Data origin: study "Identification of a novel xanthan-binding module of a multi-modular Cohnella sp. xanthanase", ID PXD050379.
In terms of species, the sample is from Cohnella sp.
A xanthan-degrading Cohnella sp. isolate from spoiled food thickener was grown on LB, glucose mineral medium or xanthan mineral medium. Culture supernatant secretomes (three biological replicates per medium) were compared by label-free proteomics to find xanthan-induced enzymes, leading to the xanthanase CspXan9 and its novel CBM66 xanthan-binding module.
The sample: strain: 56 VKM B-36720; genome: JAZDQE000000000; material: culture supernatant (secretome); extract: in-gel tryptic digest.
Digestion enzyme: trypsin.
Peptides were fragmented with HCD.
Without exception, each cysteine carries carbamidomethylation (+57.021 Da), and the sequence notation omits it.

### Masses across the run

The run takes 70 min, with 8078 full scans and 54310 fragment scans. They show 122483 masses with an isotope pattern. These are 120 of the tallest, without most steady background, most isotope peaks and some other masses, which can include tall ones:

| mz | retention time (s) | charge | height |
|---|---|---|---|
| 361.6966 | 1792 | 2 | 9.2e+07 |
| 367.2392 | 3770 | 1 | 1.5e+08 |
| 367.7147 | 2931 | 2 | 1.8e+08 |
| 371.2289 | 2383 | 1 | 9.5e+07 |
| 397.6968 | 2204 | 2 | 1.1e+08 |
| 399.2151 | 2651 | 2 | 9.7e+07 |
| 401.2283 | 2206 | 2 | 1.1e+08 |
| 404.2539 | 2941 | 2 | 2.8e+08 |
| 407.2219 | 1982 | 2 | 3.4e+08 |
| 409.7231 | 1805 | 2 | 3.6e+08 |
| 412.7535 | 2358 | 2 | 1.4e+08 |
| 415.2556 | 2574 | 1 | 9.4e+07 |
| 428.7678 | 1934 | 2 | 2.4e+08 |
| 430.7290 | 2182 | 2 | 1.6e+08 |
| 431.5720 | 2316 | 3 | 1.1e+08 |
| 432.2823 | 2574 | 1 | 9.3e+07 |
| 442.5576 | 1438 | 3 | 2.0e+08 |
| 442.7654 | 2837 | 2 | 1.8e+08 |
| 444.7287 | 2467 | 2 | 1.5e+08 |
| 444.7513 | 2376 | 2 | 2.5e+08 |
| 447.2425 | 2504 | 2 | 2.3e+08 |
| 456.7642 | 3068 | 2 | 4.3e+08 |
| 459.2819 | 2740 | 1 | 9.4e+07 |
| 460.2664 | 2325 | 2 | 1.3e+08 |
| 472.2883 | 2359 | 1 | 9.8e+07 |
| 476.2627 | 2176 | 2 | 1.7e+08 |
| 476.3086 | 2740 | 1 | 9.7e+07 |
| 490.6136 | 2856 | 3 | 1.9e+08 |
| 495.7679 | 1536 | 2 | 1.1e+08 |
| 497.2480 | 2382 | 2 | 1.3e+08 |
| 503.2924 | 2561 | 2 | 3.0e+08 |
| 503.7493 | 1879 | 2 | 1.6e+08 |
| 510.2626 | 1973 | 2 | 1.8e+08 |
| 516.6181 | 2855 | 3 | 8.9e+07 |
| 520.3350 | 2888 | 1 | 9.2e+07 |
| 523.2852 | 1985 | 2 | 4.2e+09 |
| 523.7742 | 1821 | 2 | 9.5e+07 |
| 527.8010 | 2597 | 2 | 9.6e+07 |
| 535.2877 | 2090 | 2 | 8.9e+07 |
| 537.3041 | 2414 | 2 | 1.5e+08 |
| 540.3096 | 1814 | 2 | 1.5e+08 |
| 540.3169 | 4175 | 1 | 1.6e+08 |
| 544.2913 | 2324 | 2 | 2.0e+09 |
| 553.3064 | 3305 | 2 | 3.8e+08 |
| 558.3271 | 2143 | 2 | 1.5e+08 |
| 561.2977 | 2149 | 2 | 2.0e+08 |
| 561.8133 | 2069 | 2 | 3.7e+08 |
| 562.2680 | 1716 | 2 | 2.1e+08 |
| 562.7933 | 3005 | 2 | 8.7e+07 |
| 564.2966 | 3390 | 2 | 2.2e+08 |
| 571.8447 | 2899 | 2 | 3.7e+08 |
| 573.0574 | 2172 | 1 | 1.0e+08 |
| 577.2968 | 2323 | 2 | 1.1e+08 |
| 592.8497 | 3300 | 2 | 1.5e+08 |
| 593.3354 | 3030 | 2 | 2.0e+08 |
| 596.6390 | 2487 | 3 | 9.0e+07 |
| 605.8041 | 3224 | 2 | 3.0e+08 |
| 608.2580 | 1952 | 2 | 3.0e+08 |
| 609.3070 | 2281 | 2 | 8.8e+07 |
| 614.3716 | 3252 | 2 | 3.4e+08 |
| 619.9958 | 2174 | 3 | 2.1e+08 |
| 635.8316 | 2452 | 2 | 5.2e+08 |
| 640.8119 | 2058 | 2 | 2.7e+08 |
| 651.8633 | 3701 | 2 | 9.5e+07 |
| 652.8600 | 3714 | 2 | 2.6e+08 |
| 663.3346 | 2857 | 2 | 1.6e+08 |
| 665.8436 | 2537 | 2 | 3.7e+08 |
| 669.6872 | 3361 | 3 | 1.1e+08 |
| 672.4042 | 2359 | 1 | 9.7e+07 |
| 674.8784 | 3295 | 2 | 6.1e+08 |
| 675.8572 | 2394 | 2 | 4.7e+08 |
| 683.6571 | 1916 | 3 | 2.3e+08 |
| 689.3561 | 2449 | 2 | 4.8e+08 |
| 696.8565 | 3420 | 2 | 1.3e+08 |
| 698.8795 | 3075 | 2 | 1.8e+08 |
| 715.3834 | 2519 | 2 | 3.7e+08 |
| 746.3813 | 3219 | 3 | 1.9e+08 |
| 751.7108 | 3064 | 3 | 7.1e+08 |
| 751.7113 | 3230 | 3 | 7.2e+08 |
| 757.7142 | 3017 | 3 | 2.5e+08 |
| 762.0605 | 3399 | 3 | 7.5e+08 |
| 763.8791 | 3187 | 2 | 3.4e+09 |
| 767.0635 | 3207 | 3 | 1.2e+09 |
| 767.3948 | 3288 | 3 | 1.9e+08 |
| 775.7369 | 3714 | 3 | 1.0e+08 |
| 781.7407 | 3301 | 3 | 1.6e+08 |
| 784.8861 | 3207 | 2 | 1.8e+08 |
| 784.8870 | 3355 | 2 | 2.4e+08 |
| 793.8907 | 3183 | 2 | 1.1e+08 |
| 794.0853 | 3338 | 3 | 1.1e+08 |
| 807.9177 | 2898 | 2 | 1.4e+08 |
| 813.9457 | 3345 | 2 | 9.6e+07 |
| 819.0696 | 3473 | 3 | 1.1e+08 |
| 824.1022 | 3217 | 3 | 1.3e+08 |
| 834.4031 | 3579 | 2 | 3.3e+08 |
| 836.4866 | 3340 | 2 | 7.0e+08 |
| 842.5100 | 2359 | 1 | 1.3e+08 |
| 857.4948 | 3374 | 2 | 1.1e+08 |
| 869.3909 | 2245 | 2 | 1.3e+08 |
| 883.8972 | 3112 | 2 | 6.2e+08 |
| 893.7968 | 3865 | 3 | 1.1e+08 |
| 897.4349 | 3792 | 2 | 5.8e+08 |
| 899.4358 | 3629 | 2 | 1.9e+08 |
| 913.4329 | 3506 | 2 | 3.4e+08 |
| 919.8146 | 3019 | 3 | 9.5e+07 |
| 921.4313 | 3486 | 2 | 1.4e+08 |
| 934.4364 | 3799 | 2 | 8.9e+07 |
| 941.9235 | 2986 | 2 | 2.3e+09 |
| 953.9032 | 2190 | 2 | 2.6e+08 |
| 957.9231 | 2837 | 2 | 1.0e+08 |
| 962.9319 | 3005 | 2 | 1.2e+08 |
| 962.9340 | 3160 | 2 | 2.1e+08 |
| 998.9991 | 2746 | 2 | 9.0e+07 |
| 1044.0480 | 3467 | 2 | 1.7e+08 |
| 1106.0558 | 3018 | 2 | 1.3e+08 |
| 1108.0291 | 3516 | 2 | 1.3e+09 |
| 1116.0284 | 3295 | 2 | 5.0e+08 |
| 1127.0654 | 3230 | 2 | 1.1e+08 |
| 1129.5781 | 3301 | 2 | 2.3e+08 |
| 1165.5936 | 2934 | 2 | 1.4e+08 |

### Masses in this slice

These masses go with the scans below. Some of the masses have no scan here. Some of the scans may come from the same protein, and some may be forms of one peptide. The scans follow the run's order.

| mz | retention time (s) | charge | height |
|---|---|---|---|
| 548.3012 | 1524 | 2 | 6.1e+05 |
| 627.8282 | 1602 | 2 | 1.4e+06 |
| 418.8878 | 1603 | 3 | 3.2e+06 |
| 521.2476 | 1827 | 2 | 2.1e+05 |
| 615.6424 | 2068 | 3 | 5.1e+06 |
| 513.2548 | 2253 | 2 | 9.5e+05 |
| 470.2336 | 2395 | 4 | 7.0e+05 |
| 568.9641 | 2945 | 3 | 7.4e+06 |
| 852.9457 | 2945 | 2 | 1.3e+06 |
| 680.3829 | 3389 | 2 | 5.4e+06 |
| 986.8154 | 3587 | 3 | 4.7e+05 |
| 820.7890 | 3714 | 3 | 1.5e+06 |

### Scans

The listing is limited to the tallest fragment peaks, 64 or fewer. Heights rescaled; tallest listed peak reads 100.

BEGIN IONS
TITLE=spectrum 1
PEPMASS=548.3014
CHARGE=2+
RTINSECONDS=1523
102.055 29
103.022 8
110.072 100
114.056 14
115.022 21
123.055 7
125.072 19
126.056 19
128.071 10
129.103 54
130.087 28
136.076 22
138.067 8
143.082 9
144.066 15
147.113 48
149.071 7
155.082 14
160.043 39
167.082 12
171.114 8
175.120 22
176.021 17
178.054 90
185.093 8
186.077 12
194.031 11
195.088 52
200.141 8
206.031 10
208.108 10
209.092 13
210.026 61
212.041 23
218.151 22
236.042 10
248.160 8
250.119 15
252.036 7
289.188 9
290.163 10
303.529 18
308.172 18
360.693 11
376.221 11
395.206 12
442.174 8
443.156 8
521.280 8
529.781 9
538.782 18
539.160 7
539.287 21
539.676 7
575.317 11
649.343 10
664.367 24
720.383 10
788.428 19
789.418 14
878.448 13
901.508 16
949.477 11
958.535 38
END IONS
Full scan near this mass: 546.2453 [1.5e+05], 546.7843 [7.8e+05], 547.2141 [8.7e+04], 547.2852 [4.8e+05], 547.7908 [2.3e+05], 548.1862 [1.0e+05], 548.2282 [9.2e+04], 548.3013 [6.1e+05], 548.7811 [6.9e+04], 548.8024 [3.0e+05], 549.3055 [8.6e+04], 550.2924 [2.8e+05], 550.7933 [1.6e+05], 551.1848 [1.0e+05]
Sequence: HGINVQASAAK 0.99
From: Argininosuccinate synthase (argG, A0ABT6TX54, Cohnella hashimotonis)
Identified fragments:
m/z 110.072: imm H
m/z 129.103: y1-H2O
m/z 195.088: b2
m/z 147.113: y1
m/z 958.535: y10
m/z 130.087: y1-NH3
m/z 218.151: y2
m/z 788.428: y8
m/z 308.172: b3
m/z 901.508: y9
m/z 878.448: b9
m/z 395.206: b8-H2O^2
m/z 575.317: y6
m/z 376.221: y4
m/z 360.693: b7^2
m/z 949.477: b10
m/z 649.343: b6
m/z 290.163: b3-H2O
m/z 720.383: b7
m/z 289.188: y3
m/z 521.280: b5
m/z 200.141: y2-H2O

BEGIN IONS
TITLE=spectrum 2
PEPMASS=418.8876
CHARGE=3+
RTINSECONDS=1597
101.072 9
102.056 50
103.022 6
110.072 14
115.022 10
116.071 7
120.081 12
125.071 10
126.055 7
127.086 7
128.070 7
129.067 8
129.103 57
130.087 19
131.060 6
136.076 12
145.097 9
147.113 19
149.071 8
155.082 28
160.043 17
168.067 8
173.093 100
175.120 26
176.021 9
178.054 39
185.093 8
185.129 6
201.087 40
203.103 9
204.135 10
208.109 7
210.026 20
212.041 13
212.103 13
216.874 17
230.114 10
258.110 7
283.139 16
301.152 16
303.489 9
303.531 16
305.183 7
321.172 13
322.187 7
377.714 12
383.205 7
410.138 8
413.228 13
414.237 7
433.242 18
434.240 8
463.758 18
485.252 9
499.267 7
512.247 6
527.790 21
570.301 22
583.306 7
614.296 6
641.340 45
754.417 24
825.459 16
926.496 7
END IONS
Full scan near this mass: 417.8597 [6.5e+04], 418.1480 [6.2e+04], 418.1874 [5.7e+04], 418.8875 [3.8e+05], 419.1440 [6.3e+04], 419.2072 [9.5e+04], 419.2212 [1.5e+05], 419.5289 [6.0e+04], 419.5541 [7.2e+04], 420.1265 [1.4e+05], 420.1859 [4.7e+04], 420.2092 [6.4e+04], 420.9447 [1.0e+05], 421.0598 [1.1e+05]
Sequence: AEGATAIAHGATGK 0.99
From: Argininosuccinate synthase (argG, A0ABT6TX54, Cohnella hashimotonis)
Identified fragments:
m/z 173.093: a2
m/z 129.103: y1-H2O
m/z 102.056: imm E
m/z 641.340: y7
m/z 201.087: b2
m/z 754.417: y8
m/z 570.301: y6
m/z 527.790: y12^2
m/z 130.087: y1-NH3
m/z 147.113: y1
m/z 433.242: y5
m/z 463.758: y10^2
m/z 301.152: int GATA
m/z 825.459: y9
m/z 110.072: imm H
m/z 413.228: y9^2
m/z 321.172: y7^2
m/z 377.714: y8^2
m/z 204.135: y2
m/z 230.114: a3
m/z 101.072: int GA-CO
m/z 129.067: int GA
m/z 258.110: b3
m/z 305.183: y3
m/z 926.496: y10
m/z 322.187: int IAH
m/z 583.306: y13-H2O^2
m/z 185.129: int AI

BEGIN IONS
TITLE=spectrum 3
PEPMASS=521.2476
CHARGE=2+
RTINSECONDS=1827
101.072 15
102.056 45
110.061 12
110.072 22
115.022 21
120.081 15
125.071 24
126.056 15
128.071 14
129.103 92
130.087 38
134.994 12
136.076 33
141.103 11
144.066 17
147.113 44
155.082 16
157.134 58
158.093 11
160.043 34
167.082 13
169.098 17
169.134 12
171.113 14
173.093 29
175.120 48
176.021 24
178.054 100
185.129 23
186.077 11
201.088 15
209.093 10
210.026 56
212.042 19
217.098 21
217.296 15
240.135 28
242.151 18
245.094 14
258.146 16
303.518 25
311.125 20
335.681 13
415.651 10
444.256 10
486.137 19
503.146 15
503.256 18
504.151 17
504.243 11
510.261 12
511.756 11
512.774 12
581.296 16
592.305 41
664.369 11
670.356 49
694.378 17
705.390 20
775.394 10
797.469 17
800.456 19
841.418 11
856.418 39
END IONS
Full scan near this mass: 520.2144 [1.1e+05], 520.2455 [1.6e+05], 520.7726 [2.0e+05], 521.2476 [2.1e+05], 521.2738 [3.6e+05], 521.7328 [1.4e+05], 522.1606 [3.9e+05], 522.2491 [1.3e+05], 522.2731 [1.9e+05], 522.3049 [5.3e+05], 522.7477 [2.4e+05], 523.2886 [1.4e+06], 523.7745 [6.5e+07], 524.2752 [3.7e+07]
Sequence: AEM(ox)IAYAEK 0.90
From: Argininosuccinate synthase (argG, A0ABT6TX54, Cohnella hashimotonis)
Identified fragments:
m/z 129.103: y1-H2O
m/z 102.056: imm E
m/z 147.113: y1
m/z 130.087: y1-NH3
m/z 136.076: imm Y
m/z 173.093: a2
m/z 694.378: y6
m/z 258.146: y2-H2O
m/z 581.296: y5
m/z 201.088: b2
m/z 510.261: y4
m/z 841.418: y7

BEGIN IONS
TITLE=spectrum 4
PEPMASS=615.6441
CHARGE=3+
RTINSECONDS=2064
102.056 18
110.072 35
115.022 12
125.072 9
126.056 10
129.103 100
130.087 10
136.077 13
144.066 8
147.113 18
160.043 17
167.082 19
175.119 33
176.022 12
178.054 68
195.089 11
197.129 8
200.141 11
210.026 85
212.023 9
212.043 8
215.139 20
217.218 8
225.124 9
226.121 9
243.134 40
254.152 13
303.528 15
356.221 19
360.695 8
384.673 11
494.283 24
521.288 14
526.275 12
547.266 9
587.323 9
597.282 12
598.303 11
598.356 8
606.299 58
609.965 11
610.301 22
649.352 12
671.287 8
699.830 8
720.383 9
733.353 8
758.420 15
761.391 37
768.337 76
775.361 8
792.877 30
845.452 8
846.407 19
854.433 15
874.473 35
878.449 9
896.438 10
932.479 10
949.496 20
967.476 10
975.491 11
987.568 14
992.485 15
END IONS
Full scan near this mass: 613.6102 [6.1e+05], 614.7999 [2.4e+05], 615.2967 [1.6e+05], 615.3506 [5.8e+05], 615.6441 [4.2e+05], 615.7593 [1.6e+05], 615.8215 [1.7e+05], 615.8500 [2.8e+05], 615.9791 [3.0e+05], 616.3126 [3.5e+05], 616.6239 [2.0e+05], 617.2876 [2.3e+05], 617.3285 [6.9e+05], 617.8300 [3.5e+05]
Relative to scan 1, the neutral mass is about 749.32 Da heavier. Recurring here: scan 1's b2, b5, b6, b7, b7^2, b9 and b10. Shifted by that mass: that scan's y1 to 896.438 (y7 here), y2 to 967.476 (y8 here).
Sequence: HGINVQASAAKPYSMDR 0.99
From: Argininosuccinate synthase (argG, A0ABT6TX54, Cohnella hashimotonis)
Identified fragments:
m/z 768.337: y6
m/z 110.072: imm H
m/z 175.119: y1
m/z 610.301: precursor-NH3^3+i
m/z 949.496: b10
m/z 854.433: y16^2
m/z 521.288: b5
m/z 136.077: imm Y
m/z 649.352: b6
m/z 609.965: precursor-NH3^3
m/z 195.089: b2
m/z 384.673: y6^2
m/z 932.479: b10-NH3
m/z 896.438: y7
m/z 967.476: y8
m/z 878.449: b9
m/z 720.383: b7
m/z 360.695: b7^2
m/z 671.287: y5

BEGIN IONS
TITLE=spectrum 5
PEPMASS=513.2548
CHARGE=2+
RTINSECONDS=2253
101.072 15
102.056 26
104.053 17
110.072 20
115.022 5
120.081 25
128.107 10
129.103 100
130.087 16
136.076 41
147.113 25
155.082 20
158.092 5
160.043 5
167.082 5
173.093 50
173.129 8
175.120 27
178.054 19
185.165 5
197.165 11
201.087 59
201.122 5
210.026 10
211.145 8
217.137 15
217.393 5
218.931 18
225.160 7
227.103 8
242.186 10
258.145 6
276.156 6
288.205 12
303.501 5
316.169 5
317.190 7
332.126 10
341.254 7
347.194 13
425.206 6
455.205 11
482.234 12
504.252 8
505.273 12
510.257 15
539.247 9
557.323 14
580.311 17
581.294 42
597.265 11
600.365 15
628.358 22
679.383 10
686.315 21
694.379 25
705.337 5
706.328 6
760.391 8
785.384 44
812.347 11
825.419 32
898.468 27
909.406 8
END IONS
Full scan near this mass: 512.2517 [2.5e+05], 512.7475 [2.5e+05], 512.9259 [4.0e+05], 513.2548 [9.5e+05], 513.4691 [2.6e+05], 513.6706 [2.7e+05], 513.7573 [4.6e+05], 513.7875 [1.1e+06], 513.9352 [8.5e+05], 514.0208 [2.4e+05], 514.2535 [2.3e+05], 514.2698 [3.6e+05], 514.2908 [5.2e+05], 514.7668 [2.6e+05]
Against scan 3, this peptide measures about 15.99 Da lighter. Recurring here: scan 3's b2, y1, y4, y5 and y6. Moved by the same mass: scan 3's y7 to 825.419.
Sequence: AEMIAYAEK 0.99
From: Argininosuccinate synthase (argG, A0ABT6TX54, Cohnella hashimotonis)
Identified fragments:
m/z 129.103: y1-H2O
m/z 201.087: b2
m/z 173.093: a2
m/z 581.294: y5
m/z 136.076: imm Y
m/z 825.419: y7
m/z 102.056: imm E
m/z 694.379: y6
m/z 147.113: y1
m/z 104.053: imm M
m/z 130.087: y1-NH3
m/z 510.257: y4
m/z 347.194: y3
m/z 332.126: b3
m/z 504.252: precursor-H2O^2
m/z 276.156: y2
m/z 258.145: y2-H2O
m/z 316.169: int MIA

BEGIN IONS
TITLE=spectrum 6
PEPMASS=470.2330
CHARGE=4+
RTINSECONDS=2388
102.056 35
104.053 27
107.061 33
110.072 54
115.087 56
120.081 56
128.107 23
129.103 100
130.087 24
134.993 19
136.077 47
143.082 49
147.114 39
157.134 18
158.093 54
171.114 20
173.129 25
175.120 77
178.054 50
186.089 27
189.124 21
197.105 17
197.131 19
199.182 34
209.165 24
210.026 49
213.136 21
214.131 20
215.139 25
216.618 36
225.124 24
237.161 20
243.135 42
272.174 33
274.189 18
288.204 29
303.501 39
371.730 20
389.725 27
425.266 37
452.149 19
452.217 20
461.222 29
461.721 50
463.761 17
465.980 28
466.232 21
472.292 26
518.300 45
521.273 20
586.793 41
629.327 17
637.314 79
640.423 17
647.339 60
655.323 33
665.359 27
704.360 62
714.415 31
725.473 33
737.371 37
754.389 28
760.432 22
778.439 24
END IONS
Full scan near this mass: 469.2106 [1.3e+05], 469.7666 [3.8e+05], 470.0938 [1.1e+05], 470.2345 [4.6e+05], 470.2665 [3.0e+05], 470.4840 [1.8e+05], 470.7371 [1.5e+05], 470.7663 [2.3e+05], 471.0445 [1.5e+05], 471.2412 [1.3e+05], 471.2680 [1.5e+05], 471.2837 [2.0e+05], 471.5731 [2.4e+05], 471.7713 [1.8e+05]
Sequence: KM(ox)ESLTMDRDVMHLR 0.99
From: Argininosuccinate synthase (argG, A0ABT6TX54, Cohnella hashimotonis)
Identified fragments:
m/z 637.314: y10^2
m/z 175.120: y1
m/z 110.072: imm H
m/z 158.093: y1-NH3
m/z 586.793: y9^2
m/z 737.371: y12^2
m/z 425.266: y3
m/z 102.056: imm E
m/z 288.204: y2
m/z 465.980: precursor-NH3^4
m/z 104.053: imm M
m/z 466.232: precursor-NH3^4+i
m/z 213.136: y3^2
m/z 521.273: y8^2
m/z 463.761: y7^2

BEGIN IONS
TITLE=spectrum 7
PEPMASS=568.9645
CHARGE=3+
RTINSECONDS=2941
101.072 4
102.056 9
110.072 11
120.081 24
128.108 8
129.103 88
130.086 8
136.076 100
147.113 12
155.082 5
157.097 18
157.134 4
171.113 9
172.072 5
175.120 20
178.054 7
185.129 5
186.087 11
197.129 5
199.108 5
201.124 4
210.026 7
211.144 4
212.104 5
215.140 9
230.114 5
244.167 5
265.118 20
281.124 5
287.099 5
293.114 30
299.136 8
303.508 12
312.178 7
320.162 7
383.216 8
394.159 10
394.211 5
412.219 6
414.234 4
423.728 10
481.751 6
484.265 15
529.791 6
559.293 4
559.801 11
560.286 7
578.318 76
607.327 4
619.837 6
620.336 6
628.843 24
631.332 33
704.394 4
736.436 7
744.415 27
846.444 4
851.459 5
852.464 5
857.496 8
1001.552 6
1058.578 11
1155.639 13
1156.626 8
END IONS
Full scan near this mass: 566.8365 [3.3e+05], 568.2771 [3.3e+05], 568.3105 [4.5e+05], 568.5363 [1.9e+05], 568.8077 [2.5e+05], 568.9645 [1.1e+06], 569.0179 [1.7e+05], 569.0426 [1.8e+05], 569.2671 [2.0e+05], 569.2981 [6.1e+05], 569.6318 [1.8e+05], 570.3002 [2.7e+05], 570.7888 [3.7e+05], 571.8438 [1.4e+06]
Sequence: GVYETPGGSILFTAHR 0.99
From: Argininosuccinate synthase (argG, A0ABT6TX54, Cohnella hashimotonis)
Identified fragments:
m/z 136.076: imm Y
m/z 129.103: a2
m/z 578.318: y11^2
m/z 631.332: y5
m/z 293.114: int YE
m/z 744.415: y6
m/z 120.081: imm F
m/z 628.843: y12^2
m/z 265.118: int YE-CO
m/z 175.120: y1
m/z 157.097: b2
m/z 484.265: y4
m/z 1155.639: y11
m/z 110.072: imm H
m/z 1058.578: y10
m/z 394.159: int YET
m/z 102.056: imm E
m/z 171.113: int TP-CO
m/z 383.216: y3
m/z 857.496: y7
m/z 299.136: int PGGS
m/z 320.162: b3
m/z 312.178: y2
m/z 412.219: int PGGSI
m/z 620.336: y12-NH3^2
m/z 619.837: y12-H2O^2
m/z 1001.552: y9
m/z 529.791: y10^2
m/z 212.104: int PGG
m/z 155.082: int PG
m/z 199.108: int TP
m/z 201.124: int SI

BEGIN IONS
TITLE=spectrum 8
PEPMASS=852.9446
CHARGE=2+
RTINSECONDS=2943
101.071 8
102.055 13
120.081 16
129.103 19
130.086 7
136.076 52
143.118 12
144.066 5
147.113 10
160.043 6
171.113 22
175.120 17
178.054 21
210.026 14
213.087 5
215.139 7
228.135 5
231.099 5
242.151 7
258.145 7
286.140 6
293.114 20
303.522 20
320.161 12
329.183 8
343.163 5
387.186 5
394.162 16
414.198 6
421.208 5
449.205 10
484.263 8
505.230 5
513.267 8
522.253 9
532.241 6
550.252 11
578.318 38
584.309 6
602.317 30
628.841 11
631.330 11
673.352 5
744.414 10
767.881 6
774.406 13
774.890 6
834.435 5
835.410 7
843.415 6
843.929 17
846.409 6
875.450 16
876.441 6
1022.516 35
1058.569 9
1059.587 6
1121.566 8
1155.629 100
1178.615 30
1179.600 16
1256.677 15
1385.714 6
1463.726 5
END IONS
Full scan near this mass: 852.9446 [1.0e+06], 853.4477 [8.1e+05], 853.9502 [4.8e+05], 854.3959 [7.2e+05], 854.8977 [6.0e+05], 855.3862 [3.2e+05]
The same neutral mass as scan 7, in a different charge state and at about the same time. Shared peaks include scan 7's y1, y4, y5, y6, y10, y11, y11^2 and y12^2.
Sequence: GVYETPGGSILFTAHR 0.99
From: Argininosuccinate synthase (argG, A0ABT6TX54, Cohnella hashimotonis)
Identified fragments:
m/z 1155.629: y11
m/z 136.076: imm Y
m/z 578.318: y11^2
m/z 293.114: int YE
m/z 129.103: a2
m/z 175.120: y1
m/z 843.929: precursor-H2O^2
m/z 394.162: int YET
m/z 120.081: imm F
m/z 1256.677: y12
m/z 102.055: imm E
m/z 320.161: b3
m/z 628.841: y12^2
m/z 631.330: y5
m/z 550.252: b5
m/z 449.205: b4
m/z 744.414: y6
m/z 1058.569: y10
m/z 522.253: a5
m/z 484.263: y4
m/z 258.145: int GSI
m/z 774.890: y14^2
m/z 1385.714: y13
m/z 532.241: b5-H2O
m/z 231.099: int ET
m/z 213.087: int ET-H2O
m/z 421.208: a4

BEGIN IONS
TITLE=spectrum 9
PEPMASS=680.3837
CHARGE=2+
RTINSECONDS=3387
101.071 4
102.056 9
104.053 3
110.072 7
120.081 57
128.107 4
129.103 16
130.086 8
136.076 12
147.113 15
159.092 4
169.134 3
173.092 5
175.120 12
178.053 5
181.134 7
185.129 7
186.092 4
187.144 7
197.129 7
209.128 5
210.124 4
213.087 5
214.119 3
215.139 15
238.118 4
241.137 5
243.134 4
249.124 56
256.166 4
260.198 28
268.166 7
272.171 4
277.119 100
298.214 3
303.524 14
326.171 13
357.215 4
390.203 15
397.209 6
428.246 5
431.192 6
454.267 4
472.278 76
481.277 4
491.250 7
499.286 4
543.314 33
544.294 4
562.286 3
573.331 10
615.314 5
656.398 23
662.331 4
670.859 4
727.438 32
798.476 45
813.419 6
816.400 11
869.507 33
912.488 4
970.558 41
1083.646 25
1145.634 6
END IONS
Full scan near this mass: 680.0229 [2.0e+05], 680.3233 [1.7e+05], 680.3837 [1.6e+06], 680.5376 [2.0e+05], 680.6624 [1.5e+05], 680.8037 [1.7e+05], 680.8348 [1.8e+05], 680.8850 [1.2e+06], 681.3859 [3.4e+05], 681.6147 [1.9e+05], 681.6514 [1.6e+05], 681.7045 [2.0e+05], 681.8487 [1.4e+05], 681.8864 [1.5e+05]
Sequence: FELTAAALAPDIK 0.99
From: Argininosuccinate synthase (argG, A0ABT6TX54, Cohnella hashimotonis)
Identified fragments:
m/z 277.119: b2
m/z 472.278: y4
m/z 120.081: imm F
m/z 249.124: a2
m/z 798.476: y8
m/z 970.558: y10
m/z 869.507: y9
m/z 543.314: y5
m/z 727.438: y7
m/z 260.198: y2
m/z 1083.646: y11
m/z 656.398: y6
m/z 129.103: y1-H2O
m/z 215.139: int LT
m/z 147.113: y1
m/z 390.203: b3
m/z 326.171: int PDI
m/z 102.056: imm E
m/z 130.086: y1-NH3
m/z 187.144: int LT-CO
m/z 491.250: b4
m/z 197.129: int LT-H2O
m/z 185.129: int AL
m/z 397.209: int LAPD
m/z 213.087: int PD
m/z 615.314: b6-H2O
m/z 173.092: int TA
m/z 243.134: int EL
m/z 256.166: int AAL
m/z 454.267: y4-H2O
m/z 357.215: y3-H2O
m/z 214.119: int AAA
m/z 562.286: b5

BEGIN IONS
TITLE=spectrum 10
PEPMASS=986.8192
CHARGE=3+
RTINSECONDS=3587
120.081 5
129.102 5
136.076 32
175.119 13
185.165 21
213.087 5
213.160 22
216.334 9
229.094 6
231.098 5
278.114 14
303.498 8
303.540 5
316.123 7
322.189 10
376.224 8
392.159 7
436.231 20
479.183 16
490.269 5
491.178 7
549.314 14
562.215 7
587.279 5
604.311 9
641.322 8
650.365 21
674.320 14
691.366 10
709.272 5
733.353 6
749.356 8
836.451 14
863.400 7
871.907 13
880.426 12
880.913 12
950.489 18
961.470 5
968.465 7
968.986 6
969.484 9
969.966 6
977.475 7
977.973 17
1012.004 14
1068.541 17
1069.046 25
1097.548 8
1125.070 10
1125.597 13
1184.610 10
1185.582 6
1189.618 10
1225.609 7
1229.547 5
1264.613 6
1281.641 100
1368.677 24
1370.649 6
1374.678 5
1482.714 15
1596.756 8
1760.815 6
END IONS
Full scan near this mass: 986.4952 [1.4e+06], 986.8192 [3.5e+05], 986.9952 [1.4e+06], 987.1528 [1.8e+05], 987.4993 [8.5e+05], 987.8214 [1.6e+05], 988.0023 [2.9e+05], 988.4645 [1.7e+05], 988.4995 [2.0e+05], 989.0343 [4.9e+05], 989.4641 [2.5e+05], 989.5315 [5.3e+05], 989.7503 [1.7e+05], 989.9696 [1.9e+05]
Sequence: ETYDAEIITFTADIGQKEELDGLEEK with an M+1 precursor 0.90
From: Argininosuccinate synthase (argG, A0ABT6TX54, Cohnella hashimotonis)
Identified fragments:
m/z 136.076: imm Y
m/z 1069.046: y19^2+i
m/z 1068.541: y19^2
m/z 1012.004: y18^2
m/z 1125.070: y20^2
m/z 1189.618: y10
m/z 491.178: b4-H2O
m/z 562.215: b5-H2O
m/z 961.470: y17^2
m/z 129.102: y1-H2O
m/z 120.081: imm F
m/z 213.087: b2-H2O
m/z 709.272: b6
m/z 231.098: b2
m/z 1374.678: y12

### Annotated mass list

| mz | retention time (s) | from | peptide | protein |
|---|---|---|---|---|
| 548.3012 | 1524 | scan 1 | HGINVQASAAK | argG |
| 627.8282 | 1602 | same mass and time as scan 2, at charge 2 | AEGATAIAHGATGK | argG |
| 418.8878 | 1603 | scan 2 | AEGATAIAHGATGK | argG |
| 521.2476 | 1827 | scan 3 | AEM(ox)IAYAEK | argG |
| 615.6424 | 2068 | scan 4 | HGINVQASAAKPYSMDR | argG |
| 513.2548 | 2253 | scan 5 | AEMIAYAEK | argG |
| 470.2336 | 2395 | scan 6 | KM(ox)ESLTMDRDVMHLR | argG |
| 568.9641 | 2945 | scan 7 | GVYETPGGSILFTAHR | argG |
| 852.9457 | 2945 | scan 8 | GVYETPGGSILFTAHR | argG |
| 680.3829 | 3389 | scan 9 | FELTAAALAPDIK | argG |
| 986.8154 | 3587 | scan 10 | ETYDAEIITFTADIGQKEELDGLEEK with an M+1 precursor | argG |
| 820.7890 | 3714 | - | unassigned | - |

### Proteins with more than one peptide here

- Scans 1, 2, 3, 4, 5, 6, 7, 8, 9 and 10: 8 peptides of Argininosuccinate synthase (argG, A0ABT6TX54, Cohnella hashimotonis). These scans cover residues 25-50, 108-121, 128-140, 158-183 and 279-309 of its 412 residues.